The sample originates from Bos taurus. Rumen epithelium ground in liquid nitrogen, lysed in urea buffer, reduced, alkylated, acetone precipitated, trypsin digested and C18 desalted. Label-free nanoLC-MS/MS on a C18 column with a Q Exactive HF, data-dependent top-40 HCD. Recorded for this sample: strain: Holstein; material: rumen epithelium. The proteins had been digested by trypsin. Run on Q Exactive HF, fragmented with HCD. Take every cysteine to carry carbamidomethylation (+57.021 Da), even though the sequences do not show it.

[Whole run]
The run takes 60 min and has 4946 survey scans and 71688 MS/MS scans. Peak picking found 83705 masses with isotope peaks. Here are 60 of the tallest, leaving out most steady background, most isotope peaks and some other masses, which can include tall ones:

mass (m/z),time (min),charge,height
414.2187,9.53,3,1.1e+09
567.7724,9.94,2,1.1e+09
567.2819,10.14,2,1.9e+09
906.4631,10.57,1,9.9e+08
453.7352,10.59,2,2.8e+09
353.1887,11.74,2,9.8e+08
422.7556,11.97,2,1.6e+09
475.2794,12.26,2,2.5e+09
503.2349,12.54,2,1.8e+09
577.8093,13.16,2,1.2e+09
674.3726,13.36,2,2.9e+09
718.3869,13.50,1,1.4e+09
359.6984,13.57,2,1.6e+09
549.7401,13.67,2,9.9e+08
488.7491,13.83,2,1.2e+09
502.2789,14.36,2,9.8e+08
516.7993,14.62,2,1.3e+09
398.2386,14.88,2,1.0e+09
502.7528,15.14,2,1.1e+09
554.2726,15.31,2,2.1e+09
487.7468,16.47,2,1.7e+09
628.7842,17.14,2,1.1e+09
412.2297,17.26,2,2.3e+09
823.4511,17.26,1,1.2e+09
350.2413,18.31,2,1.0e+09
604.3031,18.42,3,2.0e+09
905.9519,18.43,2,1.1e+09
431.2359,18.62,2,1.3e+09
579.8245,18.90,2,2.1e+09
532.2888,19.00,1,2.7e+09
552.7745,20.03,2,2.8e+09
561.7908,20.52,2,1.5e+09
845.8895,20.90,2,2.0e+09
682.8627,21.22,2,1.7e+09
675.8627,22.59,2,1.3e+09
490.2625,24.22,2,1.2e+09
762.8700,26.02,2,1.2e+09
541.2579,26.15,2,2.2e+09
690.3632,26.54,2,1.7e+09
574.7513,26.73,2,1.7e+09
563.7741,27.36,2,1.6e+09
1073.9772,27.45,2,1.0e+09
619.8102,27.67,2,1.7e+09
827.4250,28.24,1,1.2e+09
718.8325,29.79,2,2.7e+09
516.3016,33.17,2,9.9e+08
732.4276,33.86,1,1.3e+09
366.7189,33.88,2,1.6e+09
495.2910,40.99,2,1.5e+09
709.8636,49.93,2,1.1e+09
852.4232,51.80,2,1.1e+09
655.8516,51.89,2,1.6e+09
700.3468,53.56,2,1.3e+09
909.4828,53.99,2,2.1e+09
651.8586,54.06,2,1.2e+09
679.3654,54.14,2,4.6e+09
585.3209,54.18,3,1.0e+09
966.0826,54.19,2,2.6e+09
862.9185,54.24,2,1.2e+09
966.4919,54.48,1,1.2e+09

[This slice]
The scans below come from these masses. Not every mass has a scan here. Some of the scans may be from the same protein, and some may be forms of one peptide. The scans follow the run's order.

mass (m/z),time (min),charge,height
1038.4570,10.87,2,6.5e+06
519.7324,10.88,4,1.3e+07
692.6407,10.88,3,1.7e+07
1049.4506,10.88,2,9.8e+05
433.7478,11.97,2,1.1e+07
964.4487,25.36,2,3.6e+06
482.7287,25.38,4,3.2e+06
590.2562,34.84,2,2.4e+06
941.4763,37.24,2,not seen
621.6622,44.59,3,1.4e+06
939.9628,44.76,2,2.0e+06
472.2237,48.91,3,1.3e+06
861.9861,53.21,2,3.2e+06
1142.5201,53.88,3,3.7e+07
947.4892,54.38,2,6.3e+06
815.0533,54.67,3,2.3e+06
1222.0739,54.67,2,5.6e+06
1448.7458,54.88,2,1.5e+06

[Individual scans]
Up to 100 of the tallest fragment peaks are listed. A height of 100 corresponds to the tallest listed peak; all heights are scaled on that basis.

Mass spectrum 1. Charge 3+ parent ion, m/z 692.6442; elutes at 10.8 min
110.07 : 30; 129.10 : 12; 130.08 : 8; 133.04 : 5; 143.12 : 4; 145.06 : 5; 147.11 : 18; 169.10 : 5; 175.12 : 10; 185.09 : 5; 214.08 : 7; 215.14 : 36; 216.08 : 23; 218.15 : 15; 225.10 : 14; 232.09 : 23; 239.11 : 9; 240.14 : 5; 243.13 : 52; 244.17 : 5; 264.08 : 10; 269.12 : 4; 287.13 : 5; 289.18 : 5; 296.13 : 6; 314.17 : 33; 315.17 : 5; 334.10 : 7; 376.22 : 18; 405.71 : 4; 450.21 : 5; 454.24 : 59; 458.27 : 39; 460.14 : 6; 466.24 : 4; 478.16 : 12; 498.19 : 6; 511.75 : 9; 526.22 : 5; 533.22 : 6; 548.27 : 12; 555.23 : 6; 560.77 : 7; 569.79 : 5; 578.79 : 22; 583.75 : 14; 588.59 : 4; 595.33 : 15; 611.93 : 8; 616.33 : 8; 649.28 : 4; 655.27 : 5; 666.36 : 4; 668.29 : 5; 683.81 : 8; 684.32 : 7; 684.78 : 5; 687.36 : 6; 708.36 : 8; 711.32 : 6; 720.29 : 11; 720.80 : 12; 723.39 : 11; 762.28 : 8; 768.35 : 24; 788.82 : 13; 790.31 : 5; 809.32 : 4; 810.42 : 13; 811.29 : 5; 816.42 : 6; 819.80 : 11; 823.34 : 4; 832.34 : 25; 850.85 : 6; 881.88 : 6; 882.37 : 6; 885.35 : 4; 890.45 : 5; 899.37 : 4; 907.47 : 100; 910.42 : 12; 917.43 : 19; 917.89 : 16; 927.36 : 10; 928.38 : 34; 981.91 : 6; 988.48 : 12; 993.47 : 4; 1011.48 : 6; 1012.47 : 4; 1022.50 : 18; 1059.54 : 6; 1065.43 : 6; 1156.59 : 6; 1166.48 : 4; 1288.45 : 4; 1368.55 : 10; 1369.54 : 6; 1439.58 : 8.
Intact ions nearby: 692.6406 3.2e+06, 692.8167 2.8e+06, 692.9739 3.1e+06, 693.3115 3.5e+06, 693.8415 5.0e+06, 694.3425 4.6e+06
Leading candidate: LEAVSHASDTHCGYGDSAAK [0.99]
Source protein: Adenylyl cyclase-associated protein 1 (CAP1, Q3SYV4)
Interpreted peaks:
| m/z | ion |
|---|---|
| 110.07 | imm. H |
| 129.10 | y1-H2O |
| 130.08 | y1-NH3 |
| 133.04 | imm. C(cam) |
| 147.11 | y1 |
| 215.14 | a2 |
| 218.15 | y2 |
| 243.13 | b2 |
| 289.18 | y3 |
| 296.13 | int(SHA) |
| 314.17 | b3 |
| 376.22 | y4 |
| 533.22 | y10^2 |
| 548.27 | y6 |
| 583.75 | y11^2 |
| 611.93 | y18^3 |
| 684.78 | y13^2 |
| 708.36 | b7 |
| 711.32 | y7 |
| 720.29 | y14^2 |
| 768.35 | y8 |
| 788.82 | y15^2 |
| 823.34 | y16-H2O^2 |
| 832.34 | y16^2 |
| 850.85 | b16^2 |
| 881.88 | y17^2 |
| 885.35 | b17-H2O^2 |
| 910.42 | b9 |
| 928.38 | y9 |
| 981.91 | y19^2 |
| 993.47 | b10-H2O |
| 1011.48 | b10 |
| 1065.43 | y10 |
| 1166.48 | y11 |
| 1368.55 | y13 |
| 1439.58 | y14 |

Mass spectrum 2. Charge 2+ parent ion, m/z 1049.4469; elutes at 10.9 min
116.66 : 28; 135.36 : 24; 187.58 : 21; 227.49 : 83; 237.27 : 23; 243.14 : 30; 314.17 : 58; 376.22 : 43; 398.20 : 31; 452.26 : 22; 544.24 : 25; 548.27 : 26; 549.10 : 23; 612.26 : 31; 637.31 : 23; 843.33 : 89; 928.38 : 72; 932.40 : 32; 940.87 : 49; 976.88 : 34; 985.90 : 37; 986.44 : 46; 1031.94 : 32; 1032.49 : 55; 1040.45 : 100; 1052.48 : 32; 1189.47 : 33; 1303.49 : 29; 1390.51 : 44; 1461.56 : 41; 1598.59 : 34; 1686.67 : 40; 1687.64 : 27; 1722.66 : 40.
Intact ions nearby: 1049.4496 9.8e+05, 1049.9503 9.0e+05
Relative to scan 1, this peptide measures about 21.97 Da heavier. The peaks in common include that scan's b2, b3, y4, y6 and y9. Moved by the same mass, divided by the ion's charge: scan 1's b9 to 932.40, y13 to 1390.51, y14 to 1461.56, y16^2 to 843.33.
Leading candidate: LEAVSHASDTHCGYGDSAAK and a sodium ion in place of a proton (+21.982 Da), position not fixed by the fragments [0.90]
Source protein: Adenylyl cyclase-associated protein 1 (CAP1, Q3SYV4)
Interpreted peaks:
| m/z | ion |
|---|---|
| 243.14 | b2 |
| 314.17 | b3 |
| 376.22 | y4 |
| 548.27 | y6 |
| 843.33 | y16^2 |
| 928.38 | y9 |
| 932.40 | b9 |
| 940.87 | b18^2 |
| 1040.45 | precursor-H2O^2 |
| 1303.49 | y12 |
| 1390.51 | y13 |
| 1461.56 | y14 |
| 1722.66 | b16 |

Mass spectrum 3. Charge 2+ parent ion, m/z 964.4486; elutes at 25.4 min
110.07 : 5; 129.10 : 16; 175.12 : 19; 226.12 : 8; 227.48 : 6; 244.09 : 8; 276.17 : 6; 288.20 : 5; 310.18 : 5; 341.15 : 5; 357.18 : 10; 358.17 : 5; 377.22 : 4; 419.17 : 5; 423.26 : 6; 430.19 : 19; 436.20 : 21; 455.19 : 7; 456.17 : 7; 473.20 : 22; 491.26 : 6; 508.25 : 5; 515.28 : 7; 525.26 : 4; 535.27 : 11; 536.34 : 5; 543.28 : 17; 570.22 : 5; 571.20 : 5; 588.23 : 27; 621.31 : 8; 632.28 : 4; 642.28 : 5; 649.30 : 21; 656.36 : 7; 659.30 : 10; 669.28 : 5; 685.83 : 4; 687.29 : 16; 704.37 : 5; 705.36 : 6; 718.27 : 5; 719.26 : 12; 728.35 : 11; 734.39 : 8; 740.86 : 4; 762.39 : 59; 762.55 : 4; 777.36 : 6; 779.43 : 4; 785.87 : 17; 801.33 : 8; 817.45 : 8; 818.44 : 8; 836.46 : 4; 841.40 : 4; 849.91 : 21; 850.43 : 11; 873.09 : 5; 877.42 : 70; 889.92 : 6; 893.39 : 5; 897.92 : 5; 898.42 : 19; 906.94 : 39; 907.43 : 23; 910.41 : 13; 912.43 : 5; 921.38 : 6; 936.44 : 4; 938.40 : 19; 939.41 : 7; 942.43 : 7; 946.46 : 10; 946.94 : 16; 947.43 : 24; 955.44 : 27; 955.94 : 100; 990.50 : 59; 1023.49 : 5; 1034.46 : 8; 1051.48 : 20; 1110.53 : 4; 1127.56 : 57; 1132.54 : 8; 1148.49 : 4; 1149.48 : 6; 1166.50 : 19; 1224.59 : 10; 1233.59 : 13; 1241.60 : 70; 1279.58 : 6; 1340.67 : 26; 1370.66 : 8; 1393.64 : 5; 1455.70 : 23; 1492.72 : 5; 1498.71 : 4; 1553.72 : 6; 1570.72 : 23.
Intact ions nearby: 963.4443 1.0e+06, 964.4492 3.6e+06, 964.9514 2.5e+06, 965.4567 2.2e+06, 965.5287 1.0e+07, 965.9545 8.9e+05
Leading candidate: DNKDDVNHLDLNVCTR [0.99]
Source protein: CD109 antigen (CD109, A0A3Q1M6A2)
Interpreted peaks:
| m/z | ion |
|---|---|
| 110.07 | imm. H |
| 175.12 | y1 |
| 276.17 | y2 |
| 341.15 | b3-NH3 |
| 358.17 | b3 |
| 419.17 | y3-NH3 |
| 436.20 | y3 |
| 455.19 | b4-H2O |
| 456.17 | b4-NH3 |
| 473.20 | b4 |
| 535.27 | y4 |
| 570.22 | b5-H2O |
| 571.20 | b5-NH3 |
| 588.23 | b5 |
| 621.31 | y10^2 |
| 632.28 | y5-NH3 |
| 649.30 | y5 |
| 659.30 | a6 |
| 669.28 | b6-H2O |
| 687.29 | b6 |
| 728.35 | y12^2 |
| 762.39 | y6 |
| 777.36 | y13-NH3^2 |
| 785.87 | y13^2 |
| 801.33 | b7 |
| 841.40 | y14-NH3^2 |
| 849.91 | y14^2 |
| 877.42 | y7 |
| 898.42 | y15-NH3^2 |
| 906.94 | y15^2 |
| 910.41 | a8 |
| 921.38 | b8-NH3 |
| 938.40 | b8 |
| 955.44 | precursor-H2O^2 |
| 955.94 | precursor-NH3^2 |
| 990.50 | y8 |
| 1023.49 | a9 |
| 1034.46 | b9-NH3 |
| 1051.48 | b9 |
| 1110.53 | y9-NH3 |
| 1127.56 | y9 |
| 1148.49 | b10-H2O |
| 1149.48 | b10-NH3 |
| 1166.50 | b10 |
| 1241.60 | y10 |
| 1279.58 | b11 |
| 1340.67 | y11 |
| 1393.64 | b12 |
| 1455.70 | y12 |
| 1570.72 | y13 |

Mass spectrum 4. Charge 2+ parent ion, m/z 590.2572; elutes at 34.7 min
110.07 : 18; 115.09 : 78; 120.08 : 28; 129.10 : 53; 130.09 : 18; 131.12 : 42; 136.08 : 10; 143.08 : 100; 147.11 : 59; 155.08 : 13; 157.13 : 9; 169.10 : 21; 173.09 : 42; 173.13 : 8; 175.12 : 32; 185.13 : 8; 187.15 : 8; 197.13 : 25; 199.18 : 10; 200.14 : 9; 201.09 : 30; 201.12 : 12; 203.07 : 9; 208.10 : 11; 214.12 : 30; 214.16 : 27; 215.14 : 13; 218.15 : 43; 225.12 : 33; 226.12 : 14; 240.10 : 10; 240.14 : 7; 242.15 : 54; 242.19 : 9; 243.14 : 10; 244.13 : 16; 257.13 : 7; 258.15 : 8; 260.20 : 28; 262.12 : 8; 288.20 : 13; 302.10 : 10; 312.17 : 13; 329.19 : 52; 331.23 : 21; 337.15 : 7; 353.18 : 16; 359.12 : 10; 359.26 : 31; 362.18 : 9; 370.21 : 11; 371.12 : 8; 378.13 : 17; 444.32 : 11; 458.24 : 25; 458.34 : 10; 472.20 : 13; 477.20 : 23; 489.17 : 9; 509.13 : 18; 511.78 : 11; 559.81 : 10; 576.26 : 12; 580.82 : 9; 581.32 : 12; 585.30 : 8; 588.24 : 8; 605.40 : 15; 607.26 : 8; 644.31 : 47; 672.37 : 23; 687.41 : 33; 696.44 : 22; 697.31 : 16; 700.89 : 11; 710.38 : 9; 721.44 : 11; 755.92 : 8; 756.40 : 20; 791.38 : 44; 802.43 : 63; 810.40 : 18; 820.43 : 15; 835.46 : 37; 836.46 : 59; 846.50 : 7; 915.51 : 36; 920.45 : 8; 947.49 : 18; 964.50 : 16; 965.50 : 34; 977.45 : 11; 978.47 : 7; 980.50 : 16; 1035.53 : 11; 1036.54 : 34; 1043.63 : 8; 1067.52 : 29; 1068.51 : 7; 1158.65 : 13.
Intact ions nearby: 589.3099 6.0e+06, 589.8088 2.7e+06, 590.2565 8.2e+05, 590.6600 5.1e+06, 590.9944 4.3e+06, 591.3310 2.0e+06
Leading candidate: SN(+0.98)GEFWEPGR [0.90]
Source protein: CD109 antigen (CD109, A0A3Q1M6A2)
Interpreted peaks:
| m/z | ion |
|---|---|
| 120.08 | imm. F |
| 175.12 | y1 |
| 203.07 | b2 |
| 312.17 | y3-NH3 |
| 329.19 | y3 |
| 371.12 | b4-H2O |
| 458.24 | y4 |
| 644.31 | y5 |
| 791.38 | y6 |
| 977.45 | y8 |

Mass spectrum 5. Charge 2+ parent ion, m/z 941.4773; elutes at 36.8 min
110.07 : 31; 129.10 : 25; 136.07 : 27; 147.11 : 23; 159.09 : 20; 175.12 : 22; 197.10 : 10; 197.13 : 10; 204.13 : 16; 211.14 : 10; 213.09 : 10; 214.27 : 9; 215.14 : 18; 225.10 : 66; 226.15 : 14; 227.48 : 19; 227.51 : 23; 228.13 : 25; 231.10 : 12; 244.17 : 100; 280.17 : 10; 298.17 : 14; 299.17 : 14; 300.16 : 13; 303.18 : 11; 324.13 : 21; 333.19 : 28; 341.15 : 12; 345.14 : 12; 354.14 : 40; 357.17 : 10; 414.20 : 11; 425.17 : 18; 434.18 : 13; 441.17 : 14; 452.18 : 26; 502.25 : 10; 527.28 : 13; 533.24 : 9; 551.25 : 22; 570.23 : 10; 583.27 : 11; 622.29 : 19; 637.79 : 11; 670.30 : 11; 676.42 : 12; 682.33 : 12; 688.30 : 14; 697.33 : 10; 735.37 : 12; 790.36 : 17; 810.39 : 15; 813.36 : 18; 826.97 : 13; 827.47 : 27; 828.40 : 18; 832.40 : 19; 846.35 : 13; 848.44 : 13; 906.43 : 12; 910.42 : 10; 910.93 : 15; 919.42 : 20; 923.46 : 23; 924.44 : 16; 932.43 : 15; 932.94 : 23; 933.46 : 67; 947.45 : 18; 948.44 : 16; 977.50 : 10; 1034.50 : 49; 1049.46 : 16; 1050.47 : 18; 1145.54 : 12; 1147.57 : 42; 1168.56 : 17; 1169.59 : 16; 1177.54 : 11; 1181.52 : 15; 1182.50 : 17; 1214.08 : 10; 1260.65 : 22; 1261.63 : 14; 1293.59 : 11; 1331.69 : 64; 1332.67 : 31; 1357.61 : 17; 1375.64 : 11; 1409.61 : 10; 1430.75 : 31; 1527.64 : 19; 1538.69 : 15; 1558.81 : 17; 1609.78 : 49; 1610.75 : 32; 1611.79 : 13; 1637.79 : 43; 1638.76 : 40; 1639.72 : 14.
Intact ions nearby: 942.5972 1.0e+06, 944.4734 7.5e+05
Leading candidate: EGHQVALLSGEMVVEQR [0.99]
Source protein: ATP-dependent RNA helicase DDX19A (DDX19A, Q3ZBV2)
Interpreted peaks:
| m/z | ion |
|---|---|
| 110.07 | imm. H |
| 175.12 | y1 |
| 299.17 | int(QVA) |
| 303.18 | y2 |
| 324.13 | b3 |
| 357.17 | int(VEQ) |
| 434.18 | b4-H2O |
| 452.18 | b4 |
| 533.24 | b5-H2O |
| 551.25 | b5 |
| 622.29 | b6 |
| 735.37 | b7 |
| 848.44 | y15^2 |
| 932.94 | precursor-NH3^2 |
| 947.45 | y8 |
| 1034.50 | y9 |
| 1147.57 | y10 |
| 1260.65 | y11 |
| 1331.69 | y12 |
| 1430.75 | y13 |
| 1558.81 | y14 |

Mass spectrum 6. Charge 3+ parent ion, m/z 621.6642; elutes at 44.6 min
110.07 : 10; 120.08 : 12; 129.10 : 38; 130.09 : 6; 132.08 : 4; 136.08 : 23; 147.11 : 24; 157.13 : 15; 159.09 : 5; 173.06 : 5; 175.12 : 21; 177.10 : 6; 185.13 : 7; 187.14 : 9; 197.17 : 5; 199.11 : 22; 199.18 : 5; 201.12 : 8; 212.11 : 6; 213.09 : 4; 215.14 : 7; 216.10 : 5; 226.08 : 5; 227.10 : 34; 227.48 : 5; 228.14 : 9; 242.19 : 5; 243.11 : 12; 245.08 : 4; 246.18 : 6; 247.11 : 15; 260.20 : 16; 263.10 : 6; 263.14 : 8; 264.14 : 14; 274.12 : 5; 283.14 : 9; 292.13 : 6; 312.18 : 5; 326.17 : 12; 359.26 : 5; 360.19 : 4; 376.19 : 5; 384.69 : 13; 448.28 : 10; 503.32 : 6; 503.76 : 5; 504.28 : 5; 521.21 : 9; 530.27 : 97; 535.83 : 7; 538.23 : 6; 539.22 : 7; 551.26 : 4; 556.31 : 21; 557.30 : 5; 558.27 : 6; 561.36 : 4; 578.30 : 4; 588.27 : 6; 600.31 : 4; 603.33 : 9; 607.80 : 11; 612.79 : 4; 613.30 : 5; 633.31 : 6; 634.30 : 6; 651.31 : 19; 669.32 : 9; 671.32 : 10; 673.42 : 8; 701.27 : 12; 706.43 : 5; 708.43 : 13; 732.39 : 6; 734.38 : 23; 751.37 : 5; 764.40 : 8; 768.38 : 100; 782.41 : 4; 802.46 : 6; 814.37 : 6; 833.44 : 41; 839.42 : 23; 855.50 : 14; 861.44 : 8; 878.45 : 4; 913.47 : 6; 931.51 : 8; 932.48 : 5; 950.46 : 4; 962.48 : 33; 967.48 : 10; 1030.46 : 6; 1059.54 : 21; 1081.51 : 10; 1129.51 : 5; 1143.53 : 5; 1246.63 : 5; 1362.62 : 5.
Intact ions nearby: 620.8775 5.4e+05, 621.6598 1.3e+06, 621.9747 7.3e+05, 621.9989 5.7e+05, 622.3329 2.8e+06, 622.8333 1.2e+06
Leading candidate: KIFDIDEAEEGIKDLK [0.90]
Source protein: Eukaryotic translation initiation factor 2 subunit 2 (EIF2S2, Q5E9D0)
Interpreted peaks:
| m/z | ion |
|---|---|
| 120.08 | imm. F |
| 129.10 | y1-H2O |
| 130.09 | y1-NH3 |
| 147.11 | y1 |
| 242.19 | b2 |
| 260.20 | y2 |
| 503.32 | y4 |
| 504.28 | b4 |
| 557.30 | y10-H2O^2 |
| 673.42 | y6 |
| 732.39 | b6 |
| 802.46 | y7 |
| 833.44 | a7 |
| 861.44 | b7 |
| 931.51 | y8 |
| 932.48 | b8 |
| 1246.63 | y11 |
Further peaks fit a co-eluting peptide: QYYTLLNQAPDMLHR, 3+, precursor 621.64. Ions: y1 175.12, b2 292.13, y2 312.18, b5 669.32, y6 768.38, b6 782.41, y7 839.42, y8 967.48

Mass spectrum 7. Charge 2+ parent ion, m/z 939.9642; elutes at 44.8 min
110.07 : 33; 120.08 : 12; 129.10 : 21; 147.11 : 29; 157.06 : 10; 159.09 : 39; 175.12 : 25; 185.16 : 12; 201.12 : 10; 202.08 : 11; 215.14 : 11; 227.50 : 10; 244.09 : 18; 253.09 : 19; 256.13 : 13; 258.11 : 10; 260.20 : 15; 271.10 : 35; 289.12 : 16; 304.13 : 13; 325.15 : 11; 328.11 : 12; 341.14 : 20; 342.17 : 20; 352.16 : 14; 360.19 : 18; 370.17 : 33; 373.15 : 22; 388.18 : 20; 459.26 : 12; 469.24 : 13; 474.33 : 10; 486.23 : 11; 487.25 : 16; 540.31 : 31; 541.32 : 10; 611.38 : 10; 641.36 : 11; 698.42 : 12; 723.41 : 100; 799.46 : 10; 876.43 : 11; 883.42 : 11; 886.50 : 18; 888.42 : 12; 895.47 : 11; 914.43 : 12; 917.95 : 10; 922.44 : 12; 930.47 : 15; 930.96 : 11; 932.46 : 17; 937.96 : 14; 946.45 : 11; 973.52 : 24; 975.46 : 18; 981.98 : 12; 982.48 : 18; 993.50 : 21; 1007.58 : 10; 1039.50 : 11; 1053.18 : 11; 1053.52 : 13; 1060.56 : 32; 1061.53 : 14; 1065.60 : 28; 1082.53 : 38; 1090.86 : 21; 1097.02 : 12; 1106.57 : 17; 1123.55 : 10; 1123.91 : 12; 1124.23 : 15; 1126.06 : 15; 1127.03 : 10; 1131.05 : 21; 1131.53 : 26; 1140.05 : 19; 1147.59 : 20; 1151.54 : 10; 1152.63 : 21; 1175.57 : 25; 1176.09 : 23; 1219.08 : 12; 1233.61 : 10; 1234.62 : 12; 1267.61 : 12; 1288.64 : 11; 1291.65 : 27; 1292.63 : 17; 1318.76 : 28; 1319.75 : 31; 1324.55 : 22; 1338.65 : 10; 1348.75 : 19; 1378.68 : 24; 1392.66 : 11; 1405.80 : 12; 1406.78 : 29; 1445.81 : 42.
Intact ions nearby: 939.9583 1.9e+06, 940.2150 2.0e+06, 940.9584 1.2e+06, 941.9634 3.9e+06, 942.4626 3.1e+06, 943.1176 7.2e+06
Leading candidate: no peptide assigned

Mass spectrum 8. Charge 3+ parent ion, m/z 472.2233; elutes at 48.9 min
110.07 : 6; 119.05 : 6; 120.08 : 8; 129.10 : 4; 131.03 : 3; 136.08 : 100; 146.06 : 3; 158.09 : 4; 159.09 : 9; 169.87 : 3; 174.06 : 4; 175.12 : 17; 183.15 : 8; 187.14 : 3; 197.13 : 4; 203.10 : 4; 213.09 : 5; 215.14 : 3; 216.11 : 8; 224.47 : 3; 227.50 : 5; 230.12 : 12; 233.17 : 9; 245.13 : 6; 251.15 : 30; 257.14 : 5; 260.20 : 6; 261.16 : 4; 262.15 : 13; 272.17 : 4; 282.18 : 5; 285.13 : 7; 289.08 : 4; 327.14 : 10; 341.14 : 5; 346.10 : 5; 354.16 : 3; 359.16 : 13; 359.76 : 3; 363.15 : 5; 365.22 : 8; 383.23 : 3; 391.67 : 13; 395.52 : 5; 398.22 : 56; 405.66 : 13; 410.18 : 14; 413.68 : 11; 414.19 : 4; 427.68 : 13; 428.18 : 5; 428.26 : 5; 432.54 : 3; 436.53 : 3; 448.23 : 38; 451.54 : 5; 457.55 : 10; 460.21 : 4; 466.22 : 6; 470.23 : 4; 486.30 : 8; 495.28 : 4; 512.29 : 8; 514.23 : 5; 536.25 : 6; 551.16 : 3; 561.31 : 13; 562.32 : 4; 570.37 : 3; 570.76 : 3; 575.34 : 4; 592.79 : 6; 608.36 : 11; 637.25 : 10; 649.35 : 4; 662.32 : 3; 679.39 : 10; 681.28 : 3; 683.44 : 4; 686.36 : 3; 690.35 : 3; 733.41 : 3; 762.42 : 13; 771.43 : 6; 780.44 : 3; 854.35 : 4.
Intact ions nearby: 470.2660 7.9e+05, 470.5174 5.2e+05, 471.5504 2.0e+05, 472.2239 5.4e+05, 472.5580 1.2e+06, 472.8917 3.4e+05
Leading candidate: unknown

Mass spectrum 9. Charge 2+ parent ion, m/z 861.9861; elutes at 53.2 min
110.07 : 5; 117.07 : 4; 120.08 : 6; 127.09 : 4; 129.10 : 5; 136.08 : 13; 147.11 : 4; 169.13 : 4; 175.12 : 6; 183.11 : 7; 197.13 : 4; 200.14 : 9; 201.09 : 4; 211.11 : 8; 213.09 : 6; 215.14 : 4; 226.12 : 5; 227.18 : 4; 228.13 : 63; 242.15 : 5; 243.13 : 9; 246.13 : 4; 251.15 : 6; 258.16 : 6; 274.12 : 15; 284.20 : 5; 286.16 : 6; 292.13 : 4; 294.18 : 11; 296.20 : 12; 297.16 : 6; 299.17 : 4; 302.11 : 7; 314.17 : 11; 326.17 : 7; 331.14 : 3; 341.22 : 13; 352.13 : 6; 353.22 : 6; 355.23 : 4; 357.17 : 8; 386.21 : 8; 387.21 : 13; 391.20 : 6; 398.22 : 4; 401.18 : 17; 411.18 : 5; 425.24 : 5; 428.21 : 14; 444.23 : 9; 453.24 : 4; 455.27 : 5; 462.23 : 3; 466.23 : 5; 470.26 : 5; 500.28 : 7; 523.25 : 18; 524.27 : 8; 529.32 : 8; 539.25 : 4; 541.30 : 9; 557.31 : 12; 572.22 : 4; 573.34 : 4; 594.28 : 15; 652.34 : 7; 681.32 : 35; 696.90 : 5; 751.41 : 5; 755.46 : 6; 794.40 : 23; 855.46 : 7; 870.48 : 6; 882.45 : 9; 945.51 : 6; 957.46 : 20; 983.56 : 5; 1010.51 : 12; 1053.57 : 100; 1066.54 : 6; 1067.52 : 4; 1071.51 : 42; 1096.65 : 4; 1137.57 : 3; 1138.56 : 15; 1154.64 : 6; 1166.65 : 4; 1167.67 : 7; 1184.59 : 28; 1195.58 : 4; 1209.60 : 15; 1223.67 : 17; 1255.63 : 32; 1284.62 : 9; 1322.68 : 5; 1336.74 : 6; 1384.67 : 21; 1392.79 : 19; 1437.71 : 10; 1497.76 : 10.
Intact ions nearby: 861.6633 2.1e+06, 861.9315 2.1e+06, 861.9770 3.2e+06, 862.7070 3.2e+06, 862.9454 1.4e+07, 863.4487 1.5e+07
Leading candidate: LCLLGIPTPGSGLTAPR [0.99]
Source protein: Multifunctional protein CAD (CAD, A0AAA9SJJ8)
Interpreted peaks:
| m/z | ion |
|---|---|
| 175.12 | y1 |
| 246.13 | a2 |
| 274.12 | b2 |
| 387.21 | b3 |
| 500.28 | b4 |
| 529.32 | a5 |
| 557.31 | b5 |
| 855.46 | y9 |
| 1053.57 | y11 |
| 1223.67 | y13 |
| 1336.74 | y14 |
Further peaks fit a co-eluting peptide: LNLEAINYLSAGGDFK, 2+, precursor 862.95. Ions: y1 147.11, b2 228.13, y2 294.18, b3 341.22, y4 466.23, b4 470.26, y5 523.25, b5 541.30, y6 594.28, y7 681.32, y8 794.40, y9 957.46, y10 1071.51, y11 1184.59, y12 1255.63, y13 1384.67, y14 1497.76

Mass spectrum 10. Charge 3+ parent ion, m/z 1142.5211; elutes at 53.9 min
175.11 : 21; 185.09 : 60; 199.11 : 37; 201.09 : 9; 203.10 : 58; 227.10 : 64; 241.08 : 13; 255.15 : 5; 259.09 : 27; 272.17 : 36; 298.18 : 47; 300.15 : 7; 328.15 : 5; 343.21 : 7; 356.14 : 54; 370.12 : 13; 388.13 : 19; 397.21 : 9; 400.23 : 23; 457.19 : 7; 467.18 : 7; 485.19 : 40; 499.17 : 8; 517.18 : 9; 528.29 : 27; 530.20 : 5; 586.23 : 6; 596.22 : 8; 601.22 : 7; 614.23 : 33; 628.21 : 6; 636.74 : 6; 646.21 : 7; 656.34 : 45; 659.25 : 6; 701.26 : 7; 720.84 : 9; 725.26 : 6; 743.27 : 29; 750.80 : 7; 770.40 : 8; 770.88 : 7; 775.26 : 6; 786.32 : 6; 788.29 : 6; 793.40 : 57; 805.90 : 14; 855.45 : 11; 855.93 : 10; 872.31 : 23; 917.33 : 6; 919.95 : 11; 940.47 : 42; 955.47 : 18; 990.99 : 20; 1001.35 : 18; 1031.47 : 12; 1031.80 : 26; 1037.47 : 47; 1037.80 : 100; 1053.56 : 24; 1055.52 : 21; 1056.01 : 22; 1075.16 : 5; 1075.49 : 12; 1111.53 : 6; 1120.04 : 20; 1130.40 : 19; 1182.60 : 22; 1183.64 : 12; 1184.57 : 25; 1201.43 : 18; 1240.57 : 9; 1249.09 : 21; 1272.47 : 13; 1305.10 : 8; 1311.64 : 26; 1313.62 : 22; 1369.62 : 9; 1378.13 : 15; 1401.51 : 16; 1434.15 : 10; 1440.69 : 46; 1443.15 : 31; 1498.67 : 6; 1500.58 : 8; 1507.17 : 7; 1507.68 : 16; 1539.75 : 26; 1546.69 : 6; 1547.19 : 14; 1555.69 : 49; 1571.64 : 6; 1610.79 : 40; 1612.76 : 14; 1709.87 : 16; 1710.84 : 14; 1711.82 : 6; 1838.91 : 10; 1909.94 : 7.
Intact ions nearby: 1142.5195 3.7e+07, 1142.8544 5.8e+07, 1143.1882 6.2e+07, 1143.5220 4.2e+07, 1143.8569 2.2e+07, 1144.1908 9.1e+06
Leading candidate: TTIPEEEEEEEEAAEVAVEEELFHQQGAPR [0.99]
Source protein: Lamin-B1 (LMNB1, A7YY47)
Interpreted peaks:
| m/z | ion |
|---|---|
| 175.11 | a2 |
| 185.09 | b2-H2O |
| 199.11 | int(PE-CO) |
| 201.09 | int(EA) |
| 203.10 | b2 |
| 227.10 | int(PE) |
| 241.08 | int(EE-H2O) |
| 255.15 | y2-NH3 |
| 259.09 | int(EE) |
| 272.17 | y2 |
| 298.18 | b3-H2O |
| 300.15 | int(AEV) |
| 343.21 | y3 |
| 356.14 | int(PEE) |
| 370.12 | int(EEE-H2O) |
| 388.13 | int(EEE) |
| 397.21 | y7^2 |
| 400.23 | y4 |
| 485.19 | int(PEEE) |
| 517.18 | int(EEEE) |
| 528.29 | y5 |
| 614.23 | int(PEEEE) |
| 656.34 | y6 |
| 720.84 | y12^2 |
| 743.27 | int(PEEEEE) |
| 793.40 | y7 |
| 805.90 | y14^2 |
| 919.95 | y16^2 |
| 940.47 | y8 |
| 955.47 | y17^2 |
| 990.99 | y18^2 |
| 1053.56 | y9 |
| 1055.52 | y19^2 |
| 1111.53 | y20-NH3^2 |
| 1120.04 | y20^2 |
| 1182.60 | y10 |
| 1184.57 | y21^2 |
| 1240.57 | y22-NH3^2 |
| 1249.09 | y22^2 |
| 1305.10 | y23-NH3^2 |
| 1311.64 | y11 |
| 1378.13 | y24^2 |
| 1440.69 | y12 |
| 1507.17 | y26^2 |
| 1507.68 | y26^2 M+1 |
| 1539.75 | y13 |
| 1546.69 | y27-H2O^2 |
| 1547.19 | y27-NH3^2 |
| 1555.69 | y27^2 |
| 1610.79 | y14 |
| 1709.87 | y15 |
| 1838.91 | y16 |
| 1909.94 | y17 |

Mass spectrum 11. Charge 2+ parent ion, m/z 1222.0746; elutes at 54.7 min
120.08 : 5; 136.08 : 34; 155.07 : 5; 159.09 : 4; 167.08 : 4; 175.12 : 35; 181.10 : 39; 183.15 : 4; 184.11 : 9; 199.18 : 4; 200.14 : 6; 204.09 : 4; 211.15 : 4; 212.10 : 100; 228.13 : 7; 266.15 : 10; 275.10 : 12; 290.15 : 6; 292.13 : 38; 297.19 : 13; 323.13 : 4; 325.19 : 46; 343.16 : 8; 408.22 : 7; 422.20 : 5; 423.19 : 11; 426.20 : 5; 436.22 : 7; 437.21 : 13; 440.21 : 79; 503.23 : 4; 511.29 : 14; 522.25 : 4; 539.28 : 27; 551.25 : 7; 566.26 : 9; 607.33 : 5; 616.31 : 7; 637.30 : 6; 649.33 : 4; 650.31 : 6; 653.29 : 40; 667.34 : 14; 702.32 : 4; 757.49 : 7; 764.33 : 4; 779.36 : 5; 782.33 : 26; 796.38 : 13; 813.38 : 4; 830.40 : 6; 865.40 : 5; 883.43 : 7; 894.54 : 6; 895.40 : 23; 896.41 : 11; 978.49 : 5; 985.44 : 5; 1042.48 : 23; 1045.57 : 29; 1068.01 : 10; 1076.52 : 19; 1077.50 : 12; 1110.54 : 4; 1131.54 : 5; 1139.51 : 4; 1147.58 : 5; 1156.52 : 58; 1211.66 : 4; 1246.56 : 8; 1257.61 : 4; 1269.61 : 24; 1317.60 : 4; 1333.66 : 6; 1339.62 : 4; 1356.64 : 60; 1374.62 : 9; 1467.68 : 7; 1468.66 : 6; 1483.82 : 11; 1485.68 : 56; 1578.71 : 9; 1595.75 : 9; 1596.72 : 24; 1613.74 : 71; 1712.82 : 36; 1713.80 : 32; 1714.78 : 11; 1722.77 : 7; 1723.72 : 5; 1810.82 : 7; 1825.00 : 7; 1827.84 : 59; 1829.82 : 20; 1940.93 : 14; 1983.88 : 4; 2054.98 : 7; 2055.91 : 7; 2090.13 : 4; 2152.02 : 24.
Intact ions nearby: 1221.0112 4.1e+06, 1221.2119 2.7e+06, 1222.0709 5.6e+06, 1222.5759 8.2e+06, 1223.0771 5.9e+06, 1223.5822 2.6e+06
Leading candidate: YQPNIDVQESINFLESEFDR [0.99]
Source protein: CD109 antigen (CD109, A0A3Q1M6A2)
Interpreted peaks:
| m/z | ion |
|---|---|
| 120.08 | imm. F |
| 136.08 | imm. Y |
| 175.12 | y1 |
| 184.11 | int(PN-CO) |
| 200.14 | int(NI-CO) |
| 212.10 | int(PN) |
| 228.13 | int(NI) |
| 275.10 | b2-NH3 |
| 290.15 | y2 |
| 292.13 | b2 |
| 325.19 | int(PNI) |
| 343.16 | int(NID) |
| 437.21 | y3 |
| 440.21 | int(PNID) |
| 503.23 | b4 |
| 539.28 | int(PNIDV) |
| 566.26 | y4 |
| 616.31 | b5 |
| 653.29 | y5 |
| 667.34 | int(PNIDVQ) |
| 764.33 | y6-H2O |
| 782.33 | y6 |
| 813.38 | b7-NH3 |
| 830.40 | b7 |
| 1042.48 | y8 |
| 1068.01 | y18-NH3^2 |
| 1076.52 | y18^2 |
| 1131.54 | y19-H2O^2 |
| 1139.51 | y9-NH3 |
| 1156.52 | y9 |
| 1269.61 | y10 |
| 1339.62 | y11-NH3 |
| 1356.64 | y11 |
| 1467.68 | y12-H2O |
| 1468.66 | y12-NH3 |
| 1485.68 | y12 |
| 1595.75 | y13-H2O |
| 1596.72 | y13-NH3 |
| 1613.74 | y13 |
| 1712.82 | y14 |
| 1810.82 | y15-NH3 |
| 1827.84 | y15 |
| 1940.93 | y16 |
| 2054.98 | y17 |
| 2152.02 | y18 |

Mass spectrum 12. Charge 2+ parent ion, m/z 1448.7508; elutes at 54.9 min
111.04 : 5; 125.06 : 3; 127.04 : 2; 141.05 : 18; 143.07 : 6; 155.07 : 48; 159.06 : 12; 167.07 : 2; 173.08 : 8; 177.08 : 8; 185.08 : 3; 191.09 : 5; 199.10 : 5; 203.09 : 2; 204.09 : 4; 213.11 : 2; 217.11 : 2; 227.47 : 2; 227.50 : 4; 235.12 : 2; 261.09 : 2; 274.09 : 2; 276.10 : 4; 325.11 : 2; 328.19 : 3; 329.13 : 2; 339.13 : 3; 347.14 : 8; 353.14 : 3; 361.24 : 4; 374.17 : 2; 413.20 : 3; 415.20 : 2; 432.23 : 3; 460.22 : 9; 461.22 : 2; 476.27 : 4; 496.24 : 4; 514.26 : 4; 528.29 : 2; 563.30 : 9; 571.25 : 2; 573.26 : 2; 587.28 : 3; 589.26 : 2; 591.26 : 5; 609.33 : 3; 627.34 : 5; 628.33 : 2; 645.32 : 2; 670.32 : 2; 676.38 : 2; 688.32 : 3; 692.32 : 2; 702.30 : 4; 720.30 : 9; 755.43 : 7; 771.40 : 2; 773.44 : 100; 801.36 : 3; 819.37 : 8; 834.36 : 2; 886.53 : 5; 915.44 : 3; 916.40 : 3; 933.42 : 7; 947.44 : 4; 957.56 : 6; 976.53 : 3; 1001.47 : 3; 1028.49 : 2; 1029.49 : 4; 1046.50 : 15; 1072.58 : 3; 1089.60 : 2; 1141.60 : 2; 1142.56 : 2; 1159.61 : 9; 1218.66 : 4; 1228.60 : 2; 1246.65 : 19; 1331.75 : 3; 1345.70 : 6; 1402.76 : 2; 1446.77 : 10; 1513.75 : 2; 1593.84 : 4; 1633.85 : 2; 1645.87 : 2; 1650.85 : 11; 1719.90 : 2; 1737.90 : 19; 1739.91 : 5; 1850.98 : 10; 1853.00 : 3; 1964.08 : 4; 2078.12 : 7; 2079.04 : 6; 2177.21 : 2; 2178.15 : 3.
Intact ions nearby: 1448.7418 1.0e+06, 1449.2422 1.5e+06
Leading candidate: SGMALMEVNLLSGFTVSSDAIPLSDTLK [0.90]
Source protein: CD109 antigen (CD109, A0A3Q1M6A2)
Interpreted peaks:
| m/z | ion |
|---|---|
| 261.09 | int(ME) |
| 276.10 | b3 |
| 329.13 | b4-H2O |
| 347.14 | b4 |
| 361.24 | y3 |
| 374.17 | int(LME) |
| 413.20 | int(PLSD) |
| 432.23 | a5 |
| 460.22 | b5 |
| 476.27 | y4 |
| 563.30 | y5 |
| 573.26 | b6-H2O |
| 591.26 | b6 |
| 627.34 | int(PLSDTL) |
| 676.38 | y6 |
| 702.30 | b7-H2O |
| 720.30 | b7 |
| 755.43 | y7-H2O |
| 773.44 | y7 |
| 801.36 | b8-H2O |
| 819.37 | b8 |
| 886.53 | y8 |
| 916.40 | b9-NH3 |
| 933.42 | b9 |
| 957.56 | y9 |
| 1028.49 | b10-H2O |
| 1029.49 | b10-NH3 |
| 1046.50 | b10 |
| 1072.58 | y10 |
| 1141.60 | y11-H2O |
| 1142.56 | b11-NH3 |
| 1159.61 | b11 |
| 1228.60 | b12-H2O |
| 1246.65 | y12 |
| 1345.70 | y13 |
| 1446.77 | y14 |
| 1593.84 | y15 |
| 1633.85 | y16-NH3 |
| 1650.85 | b16 |
| 1719.90 | y17-H2O |
| 1737.90 | y17 |
| 1850.98 | y18 |
| 1964.08 | y19 |
| 2078.12 | y20 |
| 2177.21 | y21 |

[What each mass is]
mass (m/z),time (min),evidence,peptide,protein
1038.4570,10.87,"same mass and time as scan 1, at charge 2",LEAVSHASDTHCGYGDSAAK,CAP1
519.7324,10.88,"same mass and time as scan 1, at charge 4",LEAVSHASDTHCGYGDSAAK,CAP1
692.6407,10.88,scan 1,LEAVSHASDTHCGYGDSAAK,CAP1
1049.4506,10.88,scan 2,"LEAVSHASDTHCGYGDSAAK, carrying a sodium ion in place of a proton (+21.982 Da) at an undetermined site",CAP1
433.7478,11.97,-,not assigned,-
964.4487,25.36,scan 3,DNKDDVNHLDLNVCTR,CD109
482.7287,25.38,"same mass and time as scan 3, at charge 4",DNKDDVNHLDLNVCTR,CD109
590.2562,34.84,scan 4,SN(+0.98)GEFWEPGR,CD109
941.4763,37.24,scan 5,EGHQVALLSGEMVVEQR,DDX19A
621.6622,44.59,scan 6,KIFDIDEAEEGIKDLK,EIF2S2
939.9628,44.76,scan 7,not assigned,-
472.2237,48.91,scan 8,not assigned,-
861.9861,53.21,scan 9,LCLLGIPTPGSGLTAPR,CAD
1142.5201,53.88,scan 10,TTIPEEEEEEEEAAEVAVEEELFHQQGAPR,LMNB1
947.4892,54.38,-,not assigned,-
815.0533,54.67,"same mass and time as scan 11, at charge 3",YQPNIDVQESINFLESEFDR,CD109
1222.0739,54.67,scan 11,YQPNIDVQESINFLESEFDR,CD109
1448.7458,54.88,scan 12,SGMALMEVNLLSGFTVSSDAIPLSDTLK,CD109

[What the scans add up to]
- Scans 3, 4, 11 and 12: 4 peptides of CD109 antigen (CD109, A0A3Q1M6A2). These scans cover residues 1023-1032, 1062-1081, 1289-1304 and 1311-1338 of its 1445 residues.